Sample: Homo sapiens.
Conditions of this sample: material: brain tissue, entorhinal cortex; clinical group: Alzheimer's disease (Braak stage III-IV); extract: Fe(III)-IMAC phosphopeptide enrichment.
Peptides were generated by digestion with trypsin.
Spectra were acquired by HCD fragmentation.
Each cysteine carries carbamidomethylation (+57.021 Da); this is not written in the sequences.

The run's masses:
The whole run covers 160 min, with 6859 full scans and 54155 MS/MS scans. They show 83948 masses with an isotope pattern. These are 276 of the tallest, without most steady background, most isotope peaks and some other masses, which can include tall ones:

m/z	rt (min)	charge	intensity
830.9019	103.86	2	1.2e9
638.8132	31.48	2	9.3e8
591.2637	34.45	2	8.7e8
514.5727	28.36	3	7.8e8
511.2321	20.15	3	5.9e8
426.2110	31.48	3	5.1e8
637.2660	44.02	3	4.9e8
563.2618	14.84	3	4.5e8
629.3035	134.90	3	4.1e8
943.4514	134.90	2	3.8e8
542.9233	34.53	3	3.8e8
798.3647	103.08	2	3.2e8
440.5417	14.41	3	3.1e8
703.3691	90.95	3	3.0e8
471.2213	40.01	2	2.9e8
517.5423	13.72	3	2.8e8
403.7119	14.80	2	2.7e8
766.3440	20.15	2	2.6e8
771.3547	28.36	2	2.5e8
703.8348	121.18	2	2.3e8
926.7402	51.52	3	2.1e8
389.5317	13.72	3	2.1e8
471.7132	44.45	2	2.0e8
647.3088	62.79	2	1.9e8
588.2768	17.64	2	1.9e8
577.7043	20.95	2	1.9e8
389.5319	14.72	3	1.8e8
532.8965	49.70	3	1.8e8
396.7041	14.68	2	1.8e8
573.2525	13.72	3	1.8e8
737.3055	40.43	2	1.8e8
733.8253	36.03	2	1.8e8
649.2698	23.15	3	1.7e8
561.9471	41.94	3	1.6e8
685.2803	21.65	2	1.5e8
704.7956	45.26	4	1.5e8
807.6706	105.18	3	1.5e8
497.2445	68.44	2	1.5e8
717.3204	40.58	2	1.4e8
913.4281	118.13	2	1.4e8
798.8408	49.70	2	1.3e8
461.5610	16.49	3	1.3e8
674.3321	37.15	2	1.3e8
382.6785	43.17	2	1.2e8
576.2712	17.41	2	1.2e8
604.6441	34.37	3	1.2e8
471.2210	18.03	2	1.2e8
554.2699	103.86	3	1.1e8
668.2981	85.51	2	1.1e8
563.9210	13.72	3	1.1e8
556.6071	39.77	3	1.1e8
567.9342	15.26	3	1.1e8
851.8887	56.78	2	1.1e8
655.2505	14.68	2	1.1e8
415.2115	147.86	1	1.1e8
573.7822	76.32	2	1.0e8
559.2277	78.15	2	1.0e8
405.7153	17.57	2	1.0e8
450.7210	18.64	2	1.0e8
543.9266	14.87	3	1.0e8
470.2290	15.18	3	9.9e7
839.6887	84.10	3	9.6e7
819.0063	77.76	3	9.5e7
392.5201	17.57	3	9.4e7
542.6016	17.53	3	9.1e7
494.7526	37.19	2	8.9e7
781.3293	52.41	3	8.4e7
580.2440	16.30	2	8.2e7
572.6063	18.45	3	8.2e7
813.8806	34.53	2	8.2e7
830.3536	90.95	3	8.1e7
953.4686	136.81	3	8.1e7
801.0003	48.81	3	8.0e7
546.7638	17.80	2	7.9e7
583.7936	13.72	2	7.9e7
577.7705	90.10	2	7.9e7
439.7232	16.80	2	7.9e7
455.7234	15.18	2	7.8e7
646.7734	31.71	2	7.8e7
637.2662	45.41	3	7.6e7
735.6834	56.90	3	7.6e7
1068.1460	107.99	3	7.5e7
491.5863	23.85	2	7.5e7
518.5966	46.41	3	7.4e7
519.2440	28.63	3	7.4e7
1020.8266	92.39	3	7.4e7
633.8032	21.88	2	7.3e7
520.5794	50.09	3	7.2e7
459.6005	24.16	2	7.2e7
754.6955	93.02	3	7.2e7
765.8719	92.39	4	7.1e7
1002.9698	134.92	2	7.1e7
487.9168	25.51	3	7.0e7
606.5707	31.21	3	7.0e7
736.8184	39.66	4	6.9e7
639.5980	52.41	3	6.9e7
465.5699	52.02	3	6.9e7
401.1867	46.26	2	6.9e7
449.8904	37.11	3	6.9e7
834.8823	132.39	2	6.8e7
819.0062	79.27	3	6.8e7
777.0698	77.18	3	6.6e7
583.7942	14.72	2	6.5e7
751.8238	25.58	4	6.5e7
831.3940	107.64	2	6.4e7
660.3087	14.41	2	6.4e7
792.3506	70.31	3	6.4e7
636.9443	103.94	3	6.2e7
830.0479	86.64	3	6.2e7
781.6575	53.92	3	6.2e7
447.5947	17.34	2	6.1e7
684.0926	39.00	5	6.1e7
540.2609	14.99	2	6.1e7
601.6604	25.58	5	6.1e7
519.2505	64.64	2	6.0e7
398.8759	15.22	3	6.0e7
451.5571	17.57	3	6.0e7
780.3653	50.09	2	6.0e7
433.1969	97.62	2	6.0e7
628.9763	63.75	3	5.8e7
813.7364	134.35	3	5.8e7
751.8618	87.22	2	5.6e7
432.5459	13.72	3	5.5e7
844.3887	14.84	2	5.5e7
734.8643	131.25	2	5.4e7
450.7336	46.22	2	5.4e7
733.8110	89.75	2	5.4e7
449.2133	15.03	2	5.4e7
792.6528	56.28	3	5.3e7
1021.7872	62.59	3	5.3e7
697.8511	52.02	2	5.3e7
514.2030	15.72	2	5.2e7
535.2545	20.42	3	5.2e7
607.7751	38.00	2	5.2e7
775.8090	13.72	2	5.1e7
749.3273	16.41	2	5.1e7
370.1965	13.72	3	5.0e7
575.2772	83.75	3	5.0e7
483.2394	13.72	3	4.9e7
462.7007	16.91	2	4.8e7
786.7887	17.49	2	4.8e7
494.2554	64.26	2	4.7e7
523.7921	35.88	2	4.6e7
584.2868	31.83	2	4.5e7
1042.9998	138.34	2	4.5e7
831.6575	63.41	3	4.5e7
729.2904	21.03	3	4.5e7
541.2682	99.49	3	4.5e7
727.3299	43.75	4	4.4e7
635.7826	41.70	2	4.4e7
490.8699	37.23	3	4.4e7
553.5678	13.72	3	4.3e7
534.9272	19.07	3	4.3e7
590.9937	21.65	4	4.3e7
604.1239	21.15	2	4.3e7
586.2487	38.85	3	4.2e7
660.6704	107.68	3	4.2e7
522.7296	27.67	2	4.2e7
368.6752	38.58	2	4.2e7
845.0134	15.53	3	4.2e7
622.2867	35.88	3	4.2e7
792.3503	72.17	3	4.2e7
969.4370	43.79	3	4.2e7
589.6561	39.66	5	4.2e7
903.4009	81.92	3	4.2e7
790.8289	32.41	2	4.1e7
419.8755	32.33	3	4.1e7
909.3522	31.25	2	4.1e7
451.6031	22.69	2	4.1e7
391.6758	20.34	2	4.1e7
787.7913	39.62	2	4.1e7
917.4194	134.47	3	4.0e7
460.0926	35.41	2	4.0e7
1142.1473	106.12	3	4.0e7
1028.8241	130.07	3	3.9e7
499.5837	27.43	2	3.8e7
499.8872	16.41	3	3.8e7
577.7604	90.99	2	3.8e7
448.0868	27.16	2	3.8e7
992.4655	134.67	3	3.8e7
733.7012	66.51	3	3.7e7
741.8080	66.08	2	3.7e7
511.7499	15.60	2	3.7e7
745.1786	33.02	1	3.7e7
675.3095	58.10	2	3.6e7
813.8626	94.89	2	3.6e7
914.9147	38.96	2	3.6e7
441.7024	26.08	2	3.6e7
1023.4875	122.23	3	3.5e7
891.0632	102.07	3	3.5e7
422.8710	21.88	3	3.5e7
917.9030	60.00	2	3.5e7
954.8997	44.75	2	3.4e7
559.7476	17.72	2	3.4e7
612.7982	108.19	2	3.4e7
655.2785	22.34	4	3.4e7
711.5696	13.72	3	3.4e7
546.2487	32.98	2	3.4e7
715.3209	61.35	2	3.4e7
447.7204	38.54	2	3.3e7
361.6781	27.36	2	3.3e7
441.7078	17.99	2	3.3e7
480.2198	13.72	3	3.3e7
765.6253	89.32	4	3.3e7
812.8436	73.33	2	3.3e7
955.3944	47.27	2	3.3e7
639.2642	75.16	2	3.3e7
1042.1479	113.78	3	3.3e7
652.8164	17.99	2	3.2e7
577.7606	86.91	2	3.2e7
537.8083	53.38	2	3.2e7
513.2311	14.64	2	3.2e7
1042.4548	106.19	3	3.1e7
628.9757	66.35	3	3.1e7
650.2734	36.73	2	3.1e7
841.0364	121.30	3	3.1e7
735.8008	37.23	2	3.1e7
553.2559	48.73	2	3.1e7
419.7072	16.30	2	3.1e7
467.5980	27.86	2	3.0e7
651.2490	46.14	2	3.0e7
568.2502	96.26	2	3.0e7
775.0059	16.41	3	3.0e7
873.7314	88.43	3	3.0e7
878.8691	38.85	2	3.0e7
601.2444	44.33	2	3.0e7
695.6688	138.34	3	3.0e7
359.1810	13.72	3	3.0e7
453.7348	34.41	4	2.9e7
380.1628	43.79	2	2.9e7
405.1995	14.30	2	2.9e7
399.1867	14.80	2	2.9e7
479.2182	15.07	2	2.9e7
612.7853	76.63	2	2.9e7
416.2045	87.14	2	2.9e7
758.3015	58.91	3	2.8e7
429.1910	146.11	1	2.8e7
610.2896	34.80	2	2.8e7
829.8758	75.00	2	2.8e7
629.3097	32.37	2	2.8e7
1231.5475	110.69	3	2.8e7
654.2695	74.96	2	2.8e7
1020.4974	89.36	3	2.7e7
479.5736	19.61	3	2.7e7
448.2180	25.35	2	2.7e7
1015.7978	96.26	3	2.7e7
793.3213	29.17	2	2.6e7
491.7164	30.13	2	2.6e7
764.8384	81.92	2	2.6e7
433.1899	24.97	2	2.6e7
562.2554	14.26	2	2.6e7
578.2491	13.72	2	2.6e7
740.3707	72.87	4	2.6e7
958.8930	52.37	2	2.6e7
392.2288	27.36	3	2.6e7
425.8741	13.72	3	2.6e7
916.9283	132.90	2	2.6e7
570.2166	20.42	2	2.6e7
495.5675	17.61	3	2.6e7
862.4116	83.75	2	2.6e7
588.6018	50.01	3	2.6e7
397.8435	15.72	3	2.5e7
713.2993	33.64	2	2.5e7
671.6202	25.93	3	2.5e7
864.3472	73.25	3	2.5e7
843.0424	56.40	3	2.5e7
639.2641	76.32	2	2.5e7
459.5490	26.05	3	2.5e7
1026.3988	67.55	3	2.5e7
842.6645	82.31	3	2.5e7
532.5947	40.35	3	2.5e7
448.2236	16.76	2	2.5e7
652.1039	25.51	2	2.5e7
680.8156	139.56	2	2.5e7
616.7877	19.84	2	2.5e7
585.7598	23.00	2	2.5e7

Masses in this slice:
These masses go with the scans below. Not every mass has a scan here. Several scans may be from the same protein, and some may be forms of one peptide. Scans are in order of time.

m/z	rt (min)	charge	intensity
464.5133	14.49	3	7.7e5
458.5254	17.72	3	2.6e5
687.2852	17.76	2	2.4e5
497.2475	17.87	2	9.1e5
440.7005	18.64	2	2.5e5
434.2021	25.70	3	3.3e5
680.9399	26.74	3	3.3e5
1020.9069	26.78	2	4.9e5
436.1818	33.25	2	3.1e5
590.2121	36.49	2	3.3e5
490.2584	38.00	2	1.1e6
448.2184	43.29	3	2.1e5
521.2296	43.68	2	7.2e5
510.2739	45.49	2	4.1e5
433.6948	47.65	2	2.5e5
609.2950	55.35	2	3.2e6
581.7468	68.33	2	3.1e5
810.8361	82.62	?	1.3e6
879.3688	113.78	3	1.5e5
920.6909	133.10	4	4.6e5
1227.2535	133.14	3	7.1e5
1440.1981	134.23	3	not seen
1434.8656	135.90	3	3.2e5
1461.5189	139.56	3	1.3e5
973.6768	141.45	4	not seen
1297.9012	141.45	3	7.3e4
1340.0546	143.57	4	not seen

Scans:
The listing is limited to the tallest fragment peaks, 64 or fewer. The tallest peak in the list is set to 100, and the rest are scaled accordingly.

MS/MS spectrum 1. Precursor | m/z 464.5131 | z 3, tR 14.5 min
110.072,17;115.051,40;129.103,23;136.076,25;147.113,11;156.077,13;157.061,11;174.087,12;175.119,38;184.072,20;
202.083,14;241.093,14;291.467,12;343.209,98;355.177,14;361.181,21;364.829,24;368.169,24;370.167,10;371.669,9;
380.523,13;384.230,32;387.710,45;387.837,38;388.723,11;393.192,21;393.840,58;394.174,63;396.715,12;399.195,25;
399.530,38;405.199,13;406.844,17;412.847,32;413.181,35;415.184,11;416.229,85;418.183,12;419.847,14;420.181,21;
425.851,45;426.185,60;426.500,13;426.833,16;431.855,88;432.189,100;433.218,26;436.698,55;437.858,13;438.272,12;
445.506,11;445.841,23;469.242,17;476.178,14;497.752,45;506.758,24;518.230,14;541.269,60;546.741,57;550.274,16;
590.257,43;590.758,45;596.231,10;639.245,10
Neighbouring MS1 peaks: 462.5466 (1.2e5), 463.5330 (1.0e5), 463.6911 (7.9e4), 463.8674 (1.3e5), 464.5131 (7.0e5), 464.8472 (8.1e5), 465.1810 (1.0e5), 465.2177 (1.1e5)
Best candidate: GGSGYHS(+79.97)RS(+79.97)PAR
Assignment confidence: 95%
Source protein: Serine/arginine repetitive matrix protein 2 (SRRM2, Q9UQ35)
Assignments: 110.072 [immonium H], 115.051 [b2+], 136.076 [immonium Y], 174.087 [a3+], 175.119 [y1+], 184.072 [b3-H2O+], 202.083 [b3+], 241.093 [b4-H2O+], 343.209 [y3+], 368.169 [y6-H3PO4++], 426.500 [y10+++], 426.833 [y10+++ isotope], 431.855 [precursor-H3PO4+++], 432.189 [precursor-H3PO4+++ isotope], 436.698 [y7-H3PO4++], 445.506 [y11+++], 476.178 [b9-H3PO4++], 518.230 [y8-H3PO4++], 546.741 [y9-H3PO4++], 590.257 [y10-H3PO4++], 590.758 [y10-H3PO4++ isotope], 639.245 [y10++]

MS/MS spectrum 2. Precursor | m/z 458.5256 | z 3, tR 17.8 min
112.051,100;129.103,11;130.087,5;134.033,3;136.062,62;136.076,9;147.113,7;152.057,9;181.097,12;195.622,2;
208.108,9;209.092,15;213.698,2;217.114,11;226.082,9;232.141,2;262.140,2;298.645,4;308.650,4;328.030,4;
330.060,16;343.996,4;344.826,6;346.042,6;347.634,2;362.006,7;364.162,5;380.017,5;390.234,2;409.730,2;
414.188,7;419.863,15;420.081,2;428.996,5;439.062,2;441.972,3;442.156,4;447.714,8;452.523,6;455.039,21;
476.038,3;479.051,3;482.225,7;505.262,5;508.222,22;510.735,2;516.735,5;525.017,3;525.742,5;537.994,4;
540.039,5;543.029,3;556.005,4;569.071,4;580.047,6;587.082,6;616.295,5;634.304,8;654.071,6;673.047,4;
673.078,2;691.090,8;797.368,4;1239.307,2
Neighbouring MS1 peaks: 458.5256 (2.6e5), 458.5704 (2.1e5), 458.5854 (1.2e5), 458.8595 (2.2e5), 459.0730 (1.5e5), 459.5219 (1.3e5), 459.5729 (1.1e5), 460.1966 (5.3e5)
Best candidate: QPSS(+79.97)PYEDKDK
Assignment confidence: 98%
Source protein: Serine/arginine repetitive matrix protein 2 (SRRM2, Q9UQ35)
Assignments: 129.103 [y1-H2O+], 130.087 [y1-NH3+], 136.076 [immonium Y], 147.113 [y1+], 195.622 [y3++], 208.108 [b2-H2O+], 209.092 [b2-NH3+], 262.140 [y2+], 308.650 [y5-H2O++], 390.234 [y3+], 447.714 [y7++], 452.523 [precursor-H2O+++], 482.225 [y8-H3PO4++], 505.262 [y4+], 525.742 [y9-H3PO4++], 616.295 [y5-H2O+], 634.304 [y5+], 797.368 [y6+]

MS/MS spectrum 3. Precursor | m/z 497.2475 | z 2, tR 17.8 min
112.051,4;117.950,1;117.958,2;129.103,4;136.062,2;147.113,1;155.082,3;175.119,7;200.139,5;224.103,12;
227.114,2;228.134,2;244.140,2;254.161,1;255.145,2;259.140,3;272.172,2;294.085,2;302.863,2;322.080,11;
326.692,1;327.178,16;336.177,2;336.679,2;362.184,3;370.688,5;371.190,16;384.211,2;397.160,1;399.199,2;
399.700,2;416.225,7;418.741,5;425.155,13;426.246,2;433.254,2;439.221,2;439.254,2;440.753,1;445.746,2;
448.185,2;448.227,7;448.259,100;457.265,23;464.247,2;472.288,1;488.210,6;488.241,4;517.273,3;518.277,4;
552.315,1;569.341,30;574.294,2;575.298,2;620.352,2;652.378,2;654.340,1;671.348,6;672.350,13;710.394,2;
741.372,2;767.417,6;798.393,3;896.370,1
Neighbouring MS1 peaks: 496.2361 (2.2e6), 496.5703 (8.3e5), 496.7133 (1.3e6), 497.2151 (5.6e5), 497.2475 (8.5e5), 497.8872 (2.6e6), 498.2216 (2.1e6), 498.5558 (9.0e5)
Best candidate: SRT(+79.97)PPVTR
Assignment confidence: 99%
Source protein: Serine/arginine repetitive matrix protein 2 (SRRM2, Q9UQ35)
Assignments: 175.119 [y1+], 227.114 [b2-NH3+], 228.134 [y4-NH3++], 244.140 [b2+], 259.140 [y2-NH3+], 326.692 [y6-H3PO4++], 327.178 [b3-H3PO4+], 397.160 [a3+], 425.155 [b3+], 448.259 [precursor-H3PO4++], 472.288 [y4+], 488.241 [precursor-H2O++], 552.315 [y5-NH3+], 569.341 [y5+], 620.352 [b6-H3PO4+], 652.378 [y6-H3PO4+]

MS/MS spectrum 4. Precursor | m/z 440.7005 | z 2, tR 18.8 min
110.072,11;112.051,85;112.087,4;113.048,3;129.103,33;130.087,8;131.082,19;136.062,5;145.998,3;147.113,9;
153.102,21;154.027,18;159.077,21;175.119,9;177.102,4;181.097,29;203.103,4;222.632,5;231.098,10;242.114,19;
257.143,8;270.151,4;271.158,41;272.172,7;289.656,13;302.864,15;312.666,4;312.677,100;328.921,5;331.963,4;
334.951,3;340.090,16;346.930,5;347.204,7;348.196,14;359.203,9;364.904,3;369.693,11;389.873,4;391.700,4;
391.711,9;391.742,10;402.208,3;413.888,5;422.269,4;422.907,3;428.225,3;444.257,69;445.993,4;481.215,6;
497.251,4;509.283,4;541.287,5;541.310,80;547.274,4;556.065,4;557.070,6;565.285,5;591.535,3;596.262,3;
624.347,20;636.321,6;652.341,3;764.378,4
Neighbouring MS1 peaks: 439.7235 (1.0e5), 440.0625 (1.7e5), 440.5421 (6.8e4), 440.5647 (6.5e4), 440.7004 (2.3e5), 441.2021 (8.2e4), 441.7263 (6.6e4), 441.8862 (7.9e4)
Best candidate: SAT(+79.97)PPATR
Assignment confidence: 99%
Source protein: Serine/arginine repetitive matrix protein 2 (SRRM2, Q9UQ35)
Assignments: 112.087 [immonium R-NH3], 131.082 [a2+], 159.077 [b2+], 175.119 [y1+], 222.632 [y4++], 242.114 [b3-H3PO4+], 271.158 [y5++], 312.677 [y6-H3PO4++], 340.090 [b3+], 347.204 [y3+], 348.196 [y7-H3PO4++], 391.711 [precursor-H3PO4++], 444.257 [y4+], 541.310 [y5+], 624.347 [y6-H3PO4+]

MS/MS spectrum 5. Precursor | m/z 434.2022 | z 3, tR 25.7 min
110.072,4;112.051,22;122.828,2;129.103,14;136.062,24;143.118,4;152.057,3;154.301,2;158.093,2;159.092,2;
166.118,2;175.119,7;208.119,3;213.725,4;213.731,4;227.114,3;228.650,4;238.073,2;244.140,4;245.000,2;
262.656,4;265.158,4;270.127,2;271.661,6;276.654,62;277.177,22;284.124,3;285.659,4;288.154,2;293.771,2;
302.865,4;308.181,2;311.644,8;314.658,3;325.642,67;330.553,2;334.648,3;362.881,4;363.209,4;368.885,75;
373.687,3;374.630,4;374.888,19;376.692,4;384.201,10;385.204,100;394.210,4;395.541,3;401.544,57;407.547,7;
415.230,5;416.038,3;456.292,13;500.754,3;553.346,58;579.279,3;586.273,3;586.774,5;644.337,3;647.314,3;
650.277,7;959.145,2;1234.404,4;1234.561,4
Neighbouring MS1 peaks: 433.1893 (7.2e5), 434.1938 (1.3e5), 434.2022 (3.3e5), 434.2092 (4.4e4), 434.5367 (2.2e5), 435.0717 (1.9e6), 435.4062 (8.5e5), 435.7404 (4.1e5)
Best candidate: SRS(+79.97)RT(+79.97)PPAIR
Assignment confidence: 95%
Source protein: Serine/arginine repetitive matrix protein 2 (SRRM2, Q9UQ35)
Assignments: 158.093 [y1-NH3+], 175.119 [y1+], 227.114 [b2-NH3+], 228.650 [y4++], 244.140 [b2+], 277.177 [y5++], 284.124 [b4++], 325.642 [b5-H3PO4++], 374.630 [b5++], 401.544 [precursor-H3PO4+++], 456.292 [y4+], 553.346 [y5+], 650.277 [b5-H3PO4+]

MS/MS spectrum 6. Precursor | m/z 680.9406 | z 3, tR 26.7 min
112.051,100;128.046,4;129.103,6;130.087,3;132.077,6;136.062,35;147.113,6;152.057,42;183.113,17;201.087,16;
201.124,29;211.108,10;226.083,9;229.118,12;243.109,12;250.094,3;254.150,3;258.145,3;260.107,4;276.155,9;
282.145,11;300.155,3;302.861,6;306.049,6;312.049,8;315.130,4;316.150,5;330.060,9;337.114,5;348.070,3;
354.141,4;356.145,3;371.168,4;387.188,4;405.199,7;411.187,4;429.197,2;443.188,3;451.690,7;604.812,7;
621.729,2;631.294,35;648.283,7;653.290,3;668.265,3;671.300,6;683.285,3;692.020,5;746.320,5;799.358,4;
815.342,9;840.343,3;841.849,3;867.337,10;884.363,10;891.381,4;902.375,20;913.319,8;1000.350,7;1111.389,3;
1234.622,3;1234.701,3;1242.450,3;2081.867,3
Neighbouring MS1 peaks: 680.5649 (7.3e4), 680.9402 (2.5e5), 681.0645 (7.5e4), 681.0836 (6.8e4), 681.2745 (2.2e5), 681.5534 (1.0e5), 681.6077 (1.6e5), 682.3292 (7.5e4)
Best candidate: EVAENQQNQSS(+79.97)DPEEEK
Assignment confidence: 98%
Source protein: Band 4.1-like protein 2 (EPB41L2, O43491)
Assignments: 129.103 [y1-H2O+], 130.087 [y1-NH3+], 147.113 [y1+], 201.124 [a2+], 211.108 [b2-H2O+], 229.118 [b2+], 258.145 [y2-H2O+], 276.155 [y2+], 282.145 [b3-H2O+], 300.155 [b3+], 315.130 [AEN internal], 316.150 [y5++], 356.145 [PEE internal], 371.168 [NQQ internal], 387.188 [y3-H2O+], 405.199 [y3+], 411.187 [b4-H2O+], 429.197 [b4+], 443.188 [AENQ internal], 451.690 [y8-H3PO4++], 621.729 [y10++], 631.294 [y5+], 648.283 [precursor-H3PO4+++], 653.290 [b6-H2O+], 671.300 [b6+], 746.320 [y6+], 799.358 [b7+], 815.342 [y7-H3PO4+], 902.375 [y8-H3PO4+], 913.319 [y7+], 1000.350 [y8+], 1111.389 [y9-NH3+], 1242.450 [y10+]

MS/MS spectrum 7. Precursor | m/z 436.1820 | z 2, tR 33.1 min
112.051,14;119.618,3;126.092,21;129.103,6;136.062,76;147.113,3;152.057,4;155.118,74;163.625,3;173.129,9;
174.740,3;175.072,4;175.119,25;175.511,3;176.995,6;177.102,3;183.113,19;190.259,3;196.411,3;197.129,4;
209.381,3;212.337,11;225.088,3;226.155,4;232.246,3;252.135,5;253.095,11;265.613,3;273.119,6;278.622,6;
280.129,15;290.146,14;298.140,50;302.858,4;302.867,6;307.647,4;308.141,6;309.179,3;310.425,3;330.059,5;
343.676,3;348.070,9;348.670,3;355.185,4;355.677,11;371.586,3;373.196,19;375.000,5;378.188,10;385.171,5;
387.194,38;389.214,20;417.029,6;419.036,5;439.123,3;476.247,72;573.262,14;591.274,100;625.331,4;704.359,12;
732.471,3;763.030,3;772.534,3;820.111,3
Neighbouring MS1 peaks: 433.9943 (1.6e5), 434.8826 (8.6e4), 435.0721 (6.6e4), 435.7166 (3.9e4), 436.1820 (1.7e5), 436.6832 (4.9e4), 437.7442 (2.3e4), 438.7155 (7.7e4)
Best candidate: S(+79.97)LDSVDR
Assignment confidence: 99%
Source protein: Disks large-associated protein 3 (DLGAP3, O95886)
Assignments: 175.119 [y1+], 183.113 [b2-H3PO4+], 253.095 [a2+], 273.119 [y2-NH3+], 290.146 [y2+], 298.140 [b3-H3PO4+], 343.676 [y6-H2O++], 385.171 [b4-H3PO4+], 387.194 [precursor-H3PO4++], 389.214 [y3+], 476.247 [y4+], 573.262 [y5-H2O+], 591.274 [y5+], 704.359 [y6+]

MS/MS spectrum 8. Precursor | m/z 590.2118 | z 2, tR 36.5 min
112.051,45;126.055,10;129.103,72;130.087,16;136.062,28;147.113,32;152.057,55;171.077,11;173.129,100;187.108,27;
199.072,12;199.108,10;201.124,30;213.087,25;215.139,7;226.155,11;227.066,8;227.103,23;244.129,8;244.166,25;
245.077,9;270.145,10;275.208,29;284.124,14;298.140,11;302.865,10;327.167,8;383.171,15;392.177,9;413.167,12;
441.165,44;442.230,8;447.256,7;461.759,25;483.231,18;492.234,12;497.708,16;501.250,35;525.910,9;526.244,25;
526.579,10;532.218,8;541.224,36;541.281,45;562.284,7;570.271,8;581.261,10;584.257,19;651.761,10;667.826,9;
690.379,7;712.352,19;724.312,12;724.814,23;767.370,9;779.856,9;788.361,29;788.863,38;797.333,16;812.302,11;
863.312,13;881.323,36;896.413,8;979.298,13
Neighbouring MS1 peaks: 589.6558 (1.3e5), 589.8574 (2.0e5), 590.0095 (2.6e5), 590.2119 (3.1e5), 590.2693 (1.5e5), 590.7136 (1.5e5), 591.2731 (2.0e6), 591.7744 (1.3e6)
Best candidate: SLS(+79.97)GSS(+79.97)PCPK
Assignment confidence: 90%
Competing matches: SLS(+79.97)GS(+79.97)SPCPK (confidence 5%)
Source protein: Serine/arginine repetitive matrix protein 2 (SRRM2, Q9UQ35)
Assignments for the first candidate: 129.103 [y1-H2O+], 130.087 [y1-NH3+], 147.113 [y1+], 173.129 [a2+], 201.124 [b2+], 226.155 [y2-H2O+], 244.166 [y2+], 270.145 [b3-H3PO4+], 327.167 [b4-H3PO4+], 441.165 [y8-H3PO4++], 497.708 [y9-H3PO4++], 501.250 [y4+], 541.224 [precursor-H3PO4++], 570.271 [y5-H3PO4+], 812.302 [y7+], 881.323 [y8-H3PO4+], 979.298 [y8+]

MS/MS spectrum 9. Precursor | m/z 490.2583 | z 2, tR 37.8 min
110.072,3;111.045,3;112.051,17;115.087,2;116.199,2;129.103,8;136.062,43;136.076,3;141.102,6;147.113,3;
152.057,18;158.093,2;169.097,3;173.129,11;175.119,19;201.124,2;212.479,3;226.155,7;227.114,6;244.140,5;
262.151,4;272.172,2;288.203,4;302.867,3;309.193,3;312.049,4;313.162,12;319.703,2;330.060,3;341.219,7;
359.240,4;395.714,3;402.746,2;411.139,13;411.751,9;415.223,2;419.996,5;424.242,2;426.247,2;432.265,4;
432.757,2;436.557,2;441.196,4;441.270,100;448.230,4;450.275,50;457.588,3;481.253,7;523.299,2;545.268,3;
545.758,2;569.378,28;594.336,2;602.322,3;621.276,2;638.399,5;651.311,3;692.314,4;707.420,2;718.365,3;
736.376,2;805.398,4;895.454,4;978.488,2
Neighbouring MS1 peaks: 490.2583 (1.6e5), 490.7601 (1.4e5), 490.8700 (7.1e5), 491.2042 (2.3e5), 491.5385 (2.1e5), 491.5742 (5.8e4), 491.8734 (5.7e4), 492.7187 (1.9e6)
Best candidate: SRS(+79.97)PLAIR
Assignment confidence: 99%
Source protein: Serine/arginine repetitive matrix protein 2 (SRRM2, Q9UQ35)
Assignments: 158.093 [y1-NH3+], 175.119 [y1+], 227.114 [b2-NH3+], 244.140 [b2+], 262.151 [b5-H3PO4++], 288.203 [y2+], 313.162 [b3-H3PO4+], 319.703 [y6-H3PO4++], 359.240 [y3+], 411.139 [b3+], 441.270 [precursor-H3PO4++], 481.253 [precursor-H2O++], 523.299 [b5-H3PO4+], 569.378 [y5+], 594.336 [b6-H3PO4+], 621.276 [b5+], 638.399 [y6-H3PO4+], 692.314 [b6+], 707.420 [b7-H3PO4+], 718.365 [y6-H2O+], 736.376 [y6+], 805.398 [b7+]

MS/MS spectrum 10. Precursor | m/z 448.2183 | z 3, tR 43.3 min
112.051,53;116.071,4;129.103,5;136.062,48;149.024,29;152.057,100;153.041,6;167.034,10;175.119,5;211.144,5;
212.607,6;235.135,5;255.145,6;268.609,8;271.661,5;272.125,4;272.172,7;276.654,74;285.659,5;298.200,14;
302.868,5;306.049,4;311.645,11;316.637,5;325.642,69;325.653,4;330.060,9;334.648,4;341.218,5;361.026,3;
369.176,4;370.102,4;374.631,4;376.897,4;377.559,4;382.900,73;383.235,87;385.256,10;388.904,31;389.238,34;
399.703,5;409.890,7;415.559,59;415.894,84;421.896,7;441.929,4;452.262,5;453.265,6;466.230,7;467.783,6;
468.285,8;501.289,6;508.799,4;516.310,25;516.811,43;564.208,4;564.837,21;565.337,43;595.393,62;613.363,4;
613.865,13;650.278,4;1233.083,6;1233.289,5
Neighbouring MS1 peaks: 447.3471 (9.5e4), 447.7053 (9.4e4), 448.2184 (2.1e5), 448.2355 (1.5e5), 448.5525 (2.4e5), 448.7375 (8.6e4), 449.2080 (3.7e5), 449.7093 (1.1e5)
Best candidate: S(+79.97)RSRT(+79.97)PLLPR
Assignment confidence: 70%
Competing matches: SRS(+79.97)RT(+79.97)PLLPR (confidence 20%)
Source protein: Serine/arginine repetitive matrix protein 2 (SRRM2, Q9UQ35)
Assignments for the first candidate: 175.119 [y1+], 235.135 [b4-H3PO4++], 255.145 [y2-NH3+], 272.172 [y2+], 298.200 [y5++], 325.642 [b5-H3PO4++], 374.631 [b5++], 385.256 [y3+], 415.559 [precursor-H3PO4+++], 415.894 [precursor-H3PO4+++ isotope], 595.393 [y5+], 650.278 [b5-H3PO4+]

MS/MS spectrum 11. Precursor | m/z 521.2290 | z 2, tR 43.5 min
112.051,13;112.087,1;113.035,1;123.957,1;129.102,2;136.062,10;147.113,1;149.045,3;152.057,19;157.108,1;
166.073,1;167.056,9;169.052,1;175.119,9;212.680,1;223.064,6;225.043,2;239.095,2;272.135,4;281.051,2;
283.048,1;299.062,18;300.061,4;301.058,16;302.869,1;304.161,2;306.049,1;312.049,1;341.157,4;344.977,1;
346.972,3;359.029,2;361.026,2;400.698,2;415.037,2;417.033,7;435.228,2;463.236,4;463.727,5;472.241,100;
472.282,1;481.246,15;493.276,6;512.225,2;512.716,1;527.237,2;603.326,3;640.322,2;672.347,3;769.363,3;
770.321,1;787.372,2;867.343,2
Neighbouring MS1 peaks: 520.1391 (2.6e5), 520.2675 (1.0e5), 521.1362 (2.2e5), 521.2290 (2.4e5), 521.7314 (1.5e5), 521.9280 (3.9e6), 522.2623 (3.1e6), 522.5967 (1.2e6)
Best candidate: RDS(+79.97)WIER
Assignment confidence: 99%
Source protein: Disks large-associated protein 3 (DLGAP3, O95886)
Assignments: 112.087 [immonium R-NH3], 157.108 [y1-H2O+], 175.119 [y1+], 272.135 [b2+], 304.161 [y2+], 341.157 [b3-H3PO4+], 472.241 [precursor-H3PO4++], 512.225 [precursor-H2O++], 512.716 [precursor-NH3++], 527.237 [b4-H3PO4+], 603.326 [y4+], 640.322 [b5-H3PO4+], 672.347 [y5-H3PO4+], 769.363 [b6-H3PO4+], 770.321 [y5+], 787.372 [y6-H3PO4+], 867.343 [b6+]

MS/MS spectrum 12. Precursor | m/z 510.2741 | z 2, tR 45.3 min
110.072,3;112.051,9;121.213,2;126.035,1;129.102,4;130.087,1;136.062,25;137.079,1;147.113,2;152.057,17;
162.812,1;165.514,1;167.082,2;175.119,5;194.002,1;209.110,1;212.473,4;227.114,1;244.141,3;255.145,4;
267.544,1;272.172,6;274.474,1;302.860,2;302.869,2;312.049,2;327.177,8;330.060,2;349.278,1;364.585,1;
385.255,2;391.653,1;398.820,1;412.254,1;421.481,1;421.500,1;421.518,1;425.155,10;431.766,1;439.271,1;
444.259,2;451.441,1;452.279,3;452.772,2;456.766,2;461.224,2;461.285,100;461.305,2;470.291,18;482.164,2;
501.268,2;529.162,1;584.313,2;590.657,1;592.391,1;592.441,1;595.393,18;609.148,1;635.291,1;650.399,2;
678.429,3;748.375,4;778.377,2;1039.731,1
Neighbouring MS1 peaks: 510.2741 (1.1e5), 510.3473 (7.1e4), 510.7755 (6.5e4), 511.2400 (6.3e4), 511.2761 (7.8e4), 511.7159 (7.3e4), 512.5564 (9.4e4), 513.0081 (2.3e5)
Best candidate: SRT(+79.97)PLLPR
Assignment confidence: 99%
Source protein: Serine/arginine repetitive matrix protein 2 (SRRM2, Q9UQ35)
Assignments: 175.119 [y1+], 227.114 [b2-NH3+], 244.141 [b2+], 255.145 [y2-NH3+], 272.172 [y2+], 327.177 [b3-H3PO4+], 385.255 [y3+], 425.155 [b3+], 461.285 [precursor-H3PO4++], 501.268 [precursor-H2O++], 595.393 [y5+], 635.291 [b5+], 650.399 [b6-H3PO4+], 678.429 [y6-H3PO4+], 748.375 [b6+]

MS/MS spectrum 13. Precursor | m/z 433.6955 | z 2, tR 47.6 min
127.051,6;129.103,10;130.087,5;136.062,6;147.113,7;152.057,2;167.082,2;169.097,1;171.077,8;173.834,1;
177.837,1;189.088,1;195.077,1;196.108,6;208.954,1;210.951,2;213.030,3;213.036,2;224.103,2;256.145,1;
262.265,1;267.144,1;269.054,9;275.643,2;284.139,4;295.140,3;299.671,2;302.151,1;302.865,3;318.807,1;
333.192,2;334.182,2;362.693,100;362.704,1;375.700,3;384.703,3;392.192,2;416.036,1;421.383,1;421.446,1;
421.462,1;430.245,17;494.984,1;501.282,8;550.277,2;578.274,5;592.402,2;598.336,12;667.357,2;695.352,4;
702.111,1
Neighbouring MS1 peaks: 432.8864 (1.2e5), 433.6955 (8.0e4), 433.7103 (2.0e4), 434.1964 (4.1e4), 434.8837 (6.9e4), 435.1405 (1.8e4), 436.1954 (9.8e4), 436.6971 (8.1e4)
Best candidate: TS(+79.97)PAPWK
Assignment confidence: 98%
Source protein: Serine/arginine repetitive matrix protein 2 (SRRM2, Q9UQ35)
Assignments: 129.103 [y1-H2O+], 130.087 [y1-NH3+], 147.113 [y1+], 171.077 [b2-H3PO4+], 269.054 [b2+], 299.671 [y5++], 333.192 [y2+], 334.182 [y6-H3PO4++], 384.703 [precursor-H3PO4++], 430.245 [y3+], 501.282 [y4+], 598.336 [y5+], 667.357 [y6-H3PO4+]

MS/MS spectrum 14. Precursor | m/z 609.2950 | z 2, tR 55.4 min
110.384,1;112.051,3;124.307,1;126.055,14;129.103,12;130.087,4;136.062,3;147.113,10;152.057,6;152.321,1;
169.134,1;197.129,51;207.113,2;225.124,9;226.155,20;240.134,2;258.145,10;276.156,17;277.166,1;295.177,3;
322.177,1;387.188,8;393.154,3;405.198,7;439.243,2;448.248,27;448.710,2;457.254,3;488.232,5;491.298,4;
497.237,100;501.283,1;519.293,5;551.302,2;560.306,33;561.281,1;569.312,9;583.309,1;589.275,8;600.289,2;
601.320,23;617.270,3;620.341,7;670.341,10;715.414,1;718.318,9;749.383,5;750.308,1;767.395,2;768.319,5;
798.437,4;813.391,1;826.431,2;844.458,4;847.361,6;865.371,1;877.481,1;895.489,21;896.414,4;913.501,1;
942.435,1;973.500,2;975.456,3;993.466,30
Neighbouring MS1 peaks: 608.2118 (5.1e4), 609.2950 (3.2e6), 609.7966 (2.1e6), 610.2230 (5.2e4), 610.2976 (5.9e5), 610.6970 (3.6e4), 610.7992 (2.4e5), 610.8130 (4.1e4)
Best candidate: QPPT(+79.97)LPVEEK
Assignment confidence: 75%
Source protein: SWI/SNF-related matrix-associated actin-dependent regulator of chromatin subfamily A member 4 (SMARCA4, P51532), if the peptide is right
Assignments: 129.103 [y1-H2O+], 130.087 [y1-NH3+], 147.113 [y1+], 258.145 [y2-H2O+], 276.156 [y2+], 295.177 [a3+], 387.188 [y3-H2O+], 405.198 [y3+], 519.293 [b5-H3PO4+], 560.306 [precursor-H3PO4++], 583.309 [y5-H2O+], 589.275 [a5+], 600.289 [precursor-H2O++], 601.320 [y5+], 617.270 [b5+], 715.414 [b7-H3PO4+], 813.391 [b7+], 844.458 [b8-H3PO4+], 942.435 [b8+], 973.500 [b9-H3PO4+]

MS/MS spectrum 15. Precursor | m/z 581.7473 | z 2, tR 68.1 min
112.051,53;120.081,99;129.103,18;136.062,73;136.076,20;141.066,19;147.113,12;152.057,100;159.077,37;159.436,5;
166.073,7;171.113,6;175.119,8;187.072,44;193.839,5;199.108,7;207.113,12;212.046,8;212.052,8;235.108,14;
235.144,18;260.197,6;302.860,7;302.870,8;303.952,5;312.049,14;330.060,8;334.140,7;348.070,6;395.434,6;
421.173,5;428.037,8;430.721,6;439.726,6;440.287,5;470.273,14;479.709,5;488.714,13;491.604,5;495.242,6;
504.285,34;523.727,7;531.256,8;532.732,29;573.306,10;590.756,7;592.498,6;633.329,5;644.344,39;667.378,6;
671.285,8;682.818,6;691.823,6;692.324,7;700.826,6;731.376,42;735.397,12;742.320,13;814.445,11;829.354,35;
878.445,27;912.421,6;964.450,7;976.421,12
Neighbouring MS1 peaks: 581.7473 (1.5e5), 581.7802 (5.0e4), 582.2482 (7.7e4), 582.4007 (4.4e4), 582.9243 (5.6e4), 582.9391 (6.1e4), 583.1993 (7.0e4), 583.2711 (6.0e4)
Best candidate: GEFSAS(+79.97)PM(+15.99)LK
Assignment confidence: 99%
Source protein: Serine/arginine repetitive matrix protein 2 (SRRM2, Q9UQ35)
Assignments: 120.081 [immonium F], 129.103 [y1-H2O+], 147.113 [y1+], 159.077 [a2+], 187.072 [b2+], 207.113 [FS-CO internal], 235.108 [FS internal], 260.197 [y2+], 334.140 [b3+], 421.173 [b4+], 439.726 [y8-H3PO4++], 440.287 [y4-CH4SO+], 479.709 [y8-H2O++], 488.714 [y8++], 504.285 [y4+], 573.306 [y5-H3PO4+], 644.344 [y6-H3PO4+], 671.285 [y5+], 731.376 [y7-H3PO4+], 742.320 [y6+], 829.354 [y7+], 878.445 [y8-H3PO4+], 912.421 [y8-CH4SO+], 976.421 [y8+]

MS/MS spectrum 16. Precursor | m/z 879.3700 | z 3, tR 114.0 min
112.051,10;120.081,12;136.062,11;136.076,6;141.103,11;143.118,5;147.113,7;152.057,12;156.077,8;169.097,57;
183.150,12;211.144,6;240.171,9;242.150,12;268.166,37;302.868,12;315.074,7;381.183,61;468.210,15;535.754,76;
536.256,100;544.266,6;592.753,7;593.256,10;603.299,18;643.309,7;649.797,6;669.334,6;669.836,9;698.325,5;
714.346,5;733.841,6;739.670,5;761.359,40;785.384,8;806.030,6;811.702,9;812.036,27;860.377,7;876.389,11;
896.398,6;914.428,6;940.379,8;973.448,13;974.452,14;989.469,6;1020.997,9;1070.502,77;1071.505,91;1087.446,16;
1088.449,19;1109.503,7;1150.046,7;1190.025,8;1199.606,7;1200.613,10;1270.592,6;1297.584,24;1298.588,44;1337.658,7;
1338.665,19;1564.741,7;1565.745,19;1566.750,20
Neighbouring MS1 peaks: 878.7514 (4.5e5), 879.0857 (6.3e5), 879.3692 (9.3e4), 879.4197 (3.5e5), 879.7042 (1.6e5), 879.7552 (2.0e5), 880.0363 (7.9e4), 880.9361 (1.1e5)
Best candidate: no reliable match

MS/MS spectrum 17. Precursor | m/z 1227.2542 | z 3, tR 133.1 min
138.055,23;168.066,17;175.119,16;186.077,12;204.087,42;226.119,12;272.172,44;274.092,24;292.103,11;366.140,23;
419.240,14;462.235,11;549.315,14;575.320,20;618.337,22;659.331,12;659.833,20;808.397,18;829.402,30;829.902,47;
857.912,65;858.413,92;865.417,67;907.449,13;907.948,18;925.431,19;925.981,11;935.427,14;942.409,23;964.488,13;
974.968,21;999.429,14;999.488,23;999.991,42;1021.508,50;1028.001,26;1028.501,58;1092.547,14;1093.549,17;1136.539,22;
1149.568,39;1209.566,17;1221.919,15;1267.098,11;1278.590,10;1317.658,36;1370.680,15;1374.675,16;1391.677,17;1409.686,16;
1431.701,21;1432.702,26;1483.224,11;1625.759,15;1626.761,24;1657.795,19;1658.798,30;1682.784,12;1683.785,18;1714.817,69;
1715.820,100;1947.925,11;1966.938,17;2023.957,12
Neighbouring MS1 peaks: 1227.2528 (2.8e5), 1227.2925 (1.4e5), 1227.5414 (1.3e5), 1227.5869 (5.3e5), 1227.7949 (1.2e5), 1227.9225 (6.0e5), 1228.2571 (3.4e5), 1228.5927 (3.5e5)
Best candidate: AGLGHIS(+79.97)PEGPLSLSEGPSVGPEGGPAGAGVGGGSSTFPR
Assignment confidence: 99%
Source protein: Disks large-associated protein 3 (DLGAP3, O95886)
Assignments: 175.119 [y1+], 226.119 [GPA internal], 272.172 [y2+], 419.240 [y3+], 549.315 [b6+], 618.337 [b7-H3PO4+], 659.331 [y15++], 808.397 [y8+], 829.402 [y19++], 829.902 [y19++ isotope], 857.912 [y20++], 858.413 [y20++ isotope], 865.417 [y9+], 907.449 [y21++], 907.948 [y21++ isotope], 942.409 [b9+], 964.488 [y10+], 999.429 [b10+], 999.488 [y23++], 999.991 [y23++ isotope], 1021.508 [y11+], 1028.001 [y24++], 1028.501 [y24++ isotope], 1092.547 [y12+], 1093.549 [y12+ isotope], 1149.568 [y13+], 1209.566 [b12+], 1278.590 [b13-H2O+], 1317.658 [y15+], 1374.675 [y16+], 1391.677 [b14-H2O+], 1409.686 [b14+], 1431.701 [y17+], 1432.702 [y17+ isotope], 1625.759 [b16+], 1626.761 [b16+ isotope], 1657.795 [y19+], 1658.798 [y19+ isotope], 1682.784 [b17+], 1683.785 [b17+ isotope], 1714.817 [y20+], 1715.820 [y20+ isotope], 1947.925 [b20-H2O+]

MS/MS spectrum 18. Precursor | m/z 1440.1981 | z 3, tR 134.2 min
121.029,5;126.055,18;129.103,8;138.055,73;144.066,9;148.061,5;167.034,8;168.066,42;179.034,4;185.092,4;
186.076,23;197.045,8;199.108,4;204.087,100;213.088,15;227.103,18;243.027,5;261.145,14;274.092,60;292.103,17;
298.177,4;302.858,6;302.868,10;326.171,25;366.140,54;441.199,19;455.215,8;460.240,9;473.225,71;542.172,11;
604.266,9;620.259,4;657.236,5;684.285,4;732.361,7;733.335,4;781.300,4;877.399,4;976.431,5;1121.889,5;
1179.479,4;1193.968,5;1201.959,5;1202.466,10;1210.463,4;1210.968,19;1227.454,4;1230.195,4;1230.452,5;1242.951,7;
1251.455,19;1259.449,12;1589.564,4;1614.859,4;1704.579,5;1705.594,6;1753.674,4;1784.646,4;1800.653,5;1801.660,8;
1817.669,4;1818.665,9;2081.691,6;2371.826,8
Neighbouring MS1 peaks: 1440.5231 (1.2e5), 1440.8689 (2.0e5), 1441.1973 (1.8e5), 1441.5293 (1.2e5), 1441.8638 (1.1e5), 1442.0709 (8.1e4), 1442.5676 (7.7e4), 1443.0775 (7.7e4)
Best candidate: FSEM(+15.99)MNNM(+15.99)GGDEDVDLPEVDGADDDSQDS(+79.97)DDEKMPDLE
Assignment confidence: 35%
Competing matches: FSEMM(+15.99)NNM(+15.99)GGDEDVDLPEVDGADDDS(+79.97)QDSDDEKMPDLE (confidence 10%); FSEM(+15.99)MNNM(+15.99)GGDEDVDLPEVDGADDDS(+79.97)QDSDDEKMPDLE (confidence 5%); FSEM(+15.99)M(+15.99)NNMGGDEDVDLPEVDGADDDS(+79.97)QDSDDEKMPDLE (confidence 5%)
Source protein: Prostaglandin E synthase 3 (PTGES3, Q15185), if the peptide is right
Assignments for the first candidate: 148.061 [y1+], 261.145 [y2+], 455.215 [y4-H2O+], 473.225 [y4+], 604.266 [y5+], 732.361 [y6+], 976.431 [y8+], 1202.466 [y22-H3PO4++], 1242.951 [y22-NH3++], 1251.455 [y22++], 1589.564 [b14+], 1704.579 [b15+], 1705.594 [b15+ isotope], 1753.674 [b16-CH4SO+], 1800.653 [b16-NH3+], 1801.660 [b16-NH3+ isotope], 1817.669 [b16+]

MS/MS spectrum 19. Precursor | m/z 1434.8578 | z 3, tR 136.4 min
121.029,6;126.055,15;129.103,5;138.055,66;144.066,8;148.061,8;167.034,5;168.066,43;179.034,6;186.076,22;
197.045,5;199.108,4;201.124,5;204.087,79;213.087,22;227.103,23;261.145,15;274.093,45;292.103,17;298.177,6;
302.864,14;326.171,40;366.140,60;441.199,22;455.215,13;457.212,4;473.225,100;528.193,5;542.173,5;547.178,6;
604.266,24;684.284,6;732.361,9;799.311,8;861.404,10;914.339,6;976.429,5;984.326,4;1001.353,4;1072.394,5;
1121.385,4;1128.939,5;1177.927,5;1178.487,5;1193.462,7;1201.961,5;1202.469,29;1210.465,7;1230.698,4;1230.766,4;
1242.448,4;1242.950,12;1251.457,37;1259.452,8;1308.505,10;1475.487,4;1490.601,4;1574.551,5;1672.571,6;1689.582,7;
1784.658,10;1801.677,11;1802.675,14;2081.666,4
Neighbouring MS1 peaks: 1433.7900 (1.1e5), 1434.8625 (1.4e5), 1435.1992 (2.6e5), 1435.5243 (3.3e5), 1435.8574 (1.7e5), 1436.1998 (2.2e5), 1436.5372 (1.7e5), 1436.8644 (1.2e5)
Best candidate: FSEMM(+15.99)NNMGGDEDVDLPEVDGADDDS(+79.97)QDSDDEKMPDLE
Assignment confidence: 30%
Competing matches: FSEM(+15.99)MNNMGGDEDVDLPEVDGADDDS(+79.97)QDSDDEKMPDLE (confidence 30%); FSEMMNNM(+15.99)GGDEDVDLPEVDGADDDS(+79.97)QDSDDEKMPDLE (confidence 25%)
Source protein: Prostaglandin E synthase 3 (PTGES3, Q15185)
Assignments for the first candidate: 148.061 [y1+], 261.145 [y2+], 326.171 [DLP internal], 441.199 [PEVD internal], 455.215 [y4-H2O+], 457.212 [MPDL internal], 473.225 [y4+], 604.266 [y5+], 732.361 [y6+], 861.404 [y7+], 976.429 [y8+], 984.326 [b8-NH3+], 1001.353 [b8+], 1178.487 [y10+], 1202.469 [y22-H3PO4++], 1242.448 [y22-H2O++], 1242.950 [y22-NH3++], 1251.457 [y22++], 1490.601 [y13-H3PO4+], 1784.658 [b16-NH3+], 1801.677 [b16+], 1802.675 [b16+ isotope]

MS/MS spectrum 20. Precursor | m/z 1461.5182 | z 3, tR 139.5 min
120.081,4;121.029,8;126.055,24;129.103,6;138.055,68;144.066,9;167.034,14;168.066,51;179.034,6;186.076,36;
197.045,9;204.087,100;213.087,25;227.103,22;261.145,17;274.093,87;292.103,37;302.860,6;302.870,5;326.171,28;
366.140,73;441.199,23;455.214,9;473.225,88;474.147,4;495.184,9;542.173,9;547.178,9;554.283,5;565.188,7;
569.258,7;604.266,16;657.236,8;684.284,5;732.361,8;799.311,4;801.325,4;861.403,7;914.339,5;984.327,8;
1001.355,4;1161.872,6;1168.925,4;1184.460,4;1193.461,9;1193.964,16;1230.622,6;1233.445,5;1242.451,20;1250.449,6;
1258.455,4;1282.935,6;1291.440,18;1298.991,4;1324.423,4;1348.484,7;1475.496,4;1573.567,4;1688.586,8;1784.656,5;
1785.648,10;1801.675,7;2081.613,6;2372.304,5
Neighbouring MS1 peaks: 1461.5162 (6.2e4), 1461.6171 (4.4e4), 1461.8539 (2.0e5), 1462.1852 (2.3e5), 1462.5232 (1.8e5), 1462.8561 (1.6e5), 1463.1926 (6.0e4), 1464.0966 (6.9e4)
Best candidate: FSEMM(+15.99)NNMGGDEDVDLPEVDGADDDS(+79.97)QDS(+79.97)DDEKMPDLE
Assignment confidence: 40%
Competing matches: FSEMMNNM(+15.99)GGDEDVDLPEVDGADDDS(+79.97)QDS(+79.97)DDEKMPDLE (confidence 40%); FSEM(+15.99)MNNMGGDEDVDLPEVDGADDDS(+79.97)QDS(+79.97)DDEKMPDLE (confidence 10%)
Source protein: Prostaglandin E synthase 3 (PTGES3, Q15185)
Assignments for the first candidate: 120.081 [immonium F], 261.145 [y2+], 326.171 [DLP internal], 441.199 [PEVD internal], 455.214 [y4-H2O+], 473.225 [y4+], 569.258 [PEVDGA internal], 604.266 [y5+], 732.361 [y6+], 861.403 [y7+], 984.327 [b8-NH3+], 1001.355 [b8+], 1242.451 [y22-H3PO4++], 1258.455 [y10+], 1282.935 [y22-NH3++], 1291.440 [y22++], 1298.991 [y23-H3PO4++], 1573.567 [b14+], 1688.586 [b15+], 1784.656 [b16-NH3+], 1785.648 [b16-NH3+ isotope], 1801.675 [b16+]

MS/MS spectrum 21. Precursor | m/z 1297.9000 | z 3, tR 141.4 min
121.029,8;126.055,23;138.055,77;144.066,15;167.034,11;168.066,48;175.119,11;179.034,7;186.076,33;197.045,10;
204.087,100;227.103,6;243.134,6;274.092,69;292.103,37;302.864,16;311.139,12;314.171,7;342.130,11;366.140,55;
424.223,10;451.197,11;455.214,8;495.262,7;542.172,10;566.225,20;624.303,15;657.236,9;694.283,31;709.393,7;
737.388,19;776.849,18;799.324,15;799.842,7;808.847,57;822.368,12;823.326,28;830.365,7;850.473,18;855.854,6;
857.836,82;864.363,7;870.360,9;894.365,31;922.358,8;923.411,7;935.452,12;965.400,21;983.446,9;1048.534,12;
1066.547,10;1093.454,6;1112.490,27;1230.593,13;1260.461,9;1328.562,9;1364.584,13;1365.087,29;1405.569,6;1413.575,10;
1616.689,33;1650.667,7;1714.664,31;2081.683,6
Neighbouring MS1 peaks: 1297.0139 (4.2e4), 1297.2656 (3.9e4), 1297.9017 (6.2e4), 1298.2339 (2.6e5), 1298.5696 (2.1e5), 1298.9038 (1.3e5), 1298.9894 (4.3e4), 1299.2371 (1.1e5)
Best candidate: YFLAELLSEPNQTENDALEPEDLS(+79.97)QAAEQDEM(+15.99)R
Assignment confidence: 99%
Source protein: Somatostatin (SST, P61278)
Assignments: 175.119 [y1+], 311.139 [b2+], 314.171 [LAE internal], 342.130 [PED internal], 424.223 [b3+], 451.197 [y3+], 455.214 [PEDL internal], 495.262 [b4+], 566.225 [y4+], 624.303 [b5+], 694.283 [y5+], 709.393 [a6+], 737.388 [b6+], 808.847 [y14-H3PO4++], 823.326 [y6+], 830.365 [y7-CH4SO+], 850.473 [b7+], 857.836 [y14++], 894.365 [y7+], 922.358 [y15++], 965.400 [y8+], 1048.534 [b9-H2O+], 1066.547 [b9+], 1093.454 [y9+], 1260.461 [y10+], 1364.584 [y24-H3PO4++], 1365.087 [y24-H3PO4++ isotope], 1413.575 [y24++], 1616.689 [y14-H3PO4+], 1650.667 [y14-CH4SO+], 1714.664 [y14+]

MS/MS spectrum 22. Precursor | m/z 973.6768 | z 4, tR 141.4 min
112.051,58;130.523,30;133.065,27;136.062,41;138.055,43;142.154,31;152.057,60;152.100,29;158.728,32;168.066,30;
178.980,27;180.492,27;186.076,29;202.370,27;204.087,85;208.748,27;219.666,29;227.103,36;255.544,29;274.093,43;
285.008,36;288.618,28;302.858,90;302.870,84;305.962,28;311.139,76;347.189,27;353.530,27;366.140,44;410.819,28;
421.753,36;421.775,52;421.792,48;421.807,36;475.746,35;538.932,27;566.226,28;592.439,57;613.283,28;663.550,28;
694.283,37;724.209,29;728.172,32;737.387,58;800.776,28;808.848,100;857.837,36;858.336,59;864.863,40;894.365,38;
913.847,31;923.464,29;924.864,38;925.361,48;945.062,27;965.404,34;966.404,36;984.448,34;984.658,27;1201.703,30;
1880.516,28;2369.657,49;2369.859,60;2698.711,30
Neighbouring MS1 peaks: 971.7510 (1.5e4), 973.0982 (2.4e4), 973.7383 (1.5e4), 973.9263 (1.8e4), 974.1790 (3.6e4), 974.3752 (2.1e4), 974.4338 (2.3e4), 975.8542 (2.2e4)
Same neutral mass as scan 21, in a different charge state and at about the same time. Recurring here: that scan's b2+, b6+, y4+, y5+, y7+, y8+ and y14++.
Best candidate: YFLAELLSEPNQTENDALEPEDLS(+79.97)QAAEQDEM(+15.99)R
Assignment confidence: 60%
Source protein: Somatostatin (SST, P61278), if the peptide is right
Assignments: 311.139 [b2+], 566.226 [y4+], 694.283 [y5+], 737.387 [b6+], 808.848 [y14-H3PO4++], 857.837 [y14++], 858.336 [y14++ isotope], 894.365 [y7+], 913.847 [y15-NH3++], 965.404 [y8+], 966.404 [y8+ isotope]

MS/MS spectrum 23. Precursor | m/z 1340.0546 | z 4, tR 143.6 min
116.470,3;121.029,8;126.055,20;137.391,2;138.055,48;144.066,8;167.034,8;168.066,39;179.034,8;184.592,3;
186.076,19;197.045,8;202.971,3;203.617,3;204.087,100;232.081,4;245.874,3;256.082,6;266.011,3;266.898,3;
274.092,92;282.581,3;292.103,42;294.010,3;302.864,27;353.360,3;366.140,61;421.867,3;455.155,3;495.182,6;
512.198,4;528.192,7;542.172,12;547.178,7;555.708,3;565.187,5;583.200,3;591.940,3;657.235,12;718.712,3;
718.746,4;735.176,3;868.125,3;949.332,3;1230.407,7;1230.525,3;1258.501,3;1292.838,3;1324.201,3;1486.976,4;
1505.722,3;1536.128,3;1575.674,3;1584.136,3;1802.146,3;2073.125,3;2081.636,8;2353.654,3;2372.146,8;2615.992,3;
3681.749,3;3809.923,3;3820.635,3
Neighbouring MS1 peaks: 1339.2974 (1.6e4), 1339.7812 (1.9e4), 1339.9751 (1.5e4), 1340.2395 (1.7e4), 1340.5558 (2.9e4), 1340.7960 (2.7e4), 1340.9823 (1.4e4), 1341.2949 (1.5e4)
Best candidate: none found

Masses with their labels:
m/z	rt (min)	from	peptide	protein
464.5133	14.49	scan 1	GGSGYHS(+79.97)RS(+79.97)PAR	SRRM2
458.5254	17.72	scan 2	QPSS(+79.97)PYEDKDK	SRRM2
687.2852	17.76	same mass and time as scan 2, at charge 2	QPSS(+79.97)PYEDKDK	SRRM2
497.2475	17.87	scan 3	SRT(+79.97)PPVTR	SRRM2
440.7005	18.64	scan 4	SAT(+79.97)PPATR	SRRM2
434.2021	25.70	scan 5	SRS(+79.97)RT(+79.97)PPAIR	SRRM2
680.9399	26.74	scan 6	EVAENQQNQSS(+79.97)DPEEEK	EPB41L2
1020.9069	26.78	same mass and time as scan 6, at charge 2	EVAENQQNQSS(+79.97)DPEEEK	EPB41L2
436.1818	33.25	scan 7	S(+79.97)LDSVDR	DLGAP3
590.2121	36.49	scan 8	SLS(+79.97)GSS(+79.97)PCPK (site uncertain)	SRRM2
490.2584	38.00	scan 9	SRS(+79.97)PLAIR	SRRM2
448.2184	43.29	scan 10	S(+79.97)RSRT(+79.97)PLLPR (site uncertain)	SRRM2
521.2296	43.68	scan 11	RDS(+79.97)WIER	DLGAP3
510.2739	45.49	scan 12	SRT(+79.97)PLLPR	SRRM2
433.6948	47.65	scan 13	TS(+79.97)PAPWK	SRRM2
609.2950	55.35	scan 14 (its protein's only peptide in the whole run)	QPPT(+79.97)LPVEEK (uncertain)	SMARCA4, if the peptide is right (rests on one peptide)
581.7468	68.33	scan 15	GEFSAS(+79.97)PM(+15.99)LK	SRRM2
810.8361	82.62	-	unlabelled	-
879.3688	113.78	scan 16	unlabelled	-
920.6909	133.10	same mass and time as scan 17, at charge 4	AGLGHIS(+79.97)PEGPLSLSEGPSVGPEGGPAGAGVGGGSSTFPR	DLGAP3
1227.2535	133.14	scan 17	AGLGHIS(+79.97)PEGPLSLSEGPSVGPEGGPAGAGVGGGSSTFPR	DLGAP3
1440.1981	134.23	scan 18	FSEM(+15.99)MNNM(+15.99)GGDEDVDLPEVDGADDDSQDS(+79.97)DDEKMPDLE (only a guess)	PTGES3, if the peptide is right
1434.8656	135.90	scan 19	FSEMM(+15.99)NNMGGDEDVDLPEVDGADDDS(+79.97)QDSDDEKMPDLE (site uncertain)	PTGES3
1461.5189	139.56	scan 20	FSEMM(+15.99)NNMGGDEDVDLPEVDGADDDS(+79.97)QDS(+79.97)DDEKMPDLE (site uncertain)	PTGES3
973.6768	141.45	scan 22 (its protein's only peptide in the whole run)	YFLAELLSEPNQTENDALEPEDLS(+79.97)QAAEQDEM(+15.99)R (uncertain)	SST, if the peptide is right (rests on one peptide)
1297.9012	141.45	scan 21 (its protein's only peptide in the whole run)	YFLAELLSEPNQTENDALEPEDLS(+79.97)QAAEQDEM(+15.99)R	SST (rests on one peptide)
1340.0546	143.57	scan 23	unlabelled	-

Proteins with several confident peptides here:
- Scans 1, 2, 3, 4, 5, 8, 9, 10, 12, 13 and 15: 11 peptides of Serine/arginine repetitive matrix protein 2 (SRRM2, Q9UQ35). These scans cover residues 330-340, 778-787, 1119-1128, 1816-1827, 1856-1862, 1925-1932, 2018-2027, 2030-2039, 2044-2051 and 2090-2097 of its 2752 residues.
- Scans 7, 11 and 17: 3 peptides of Disks large-associated protein 3 (DLGAP3, O95886). These scans cover residues 52-91, 771-777 and 932-938 of its 979 residues.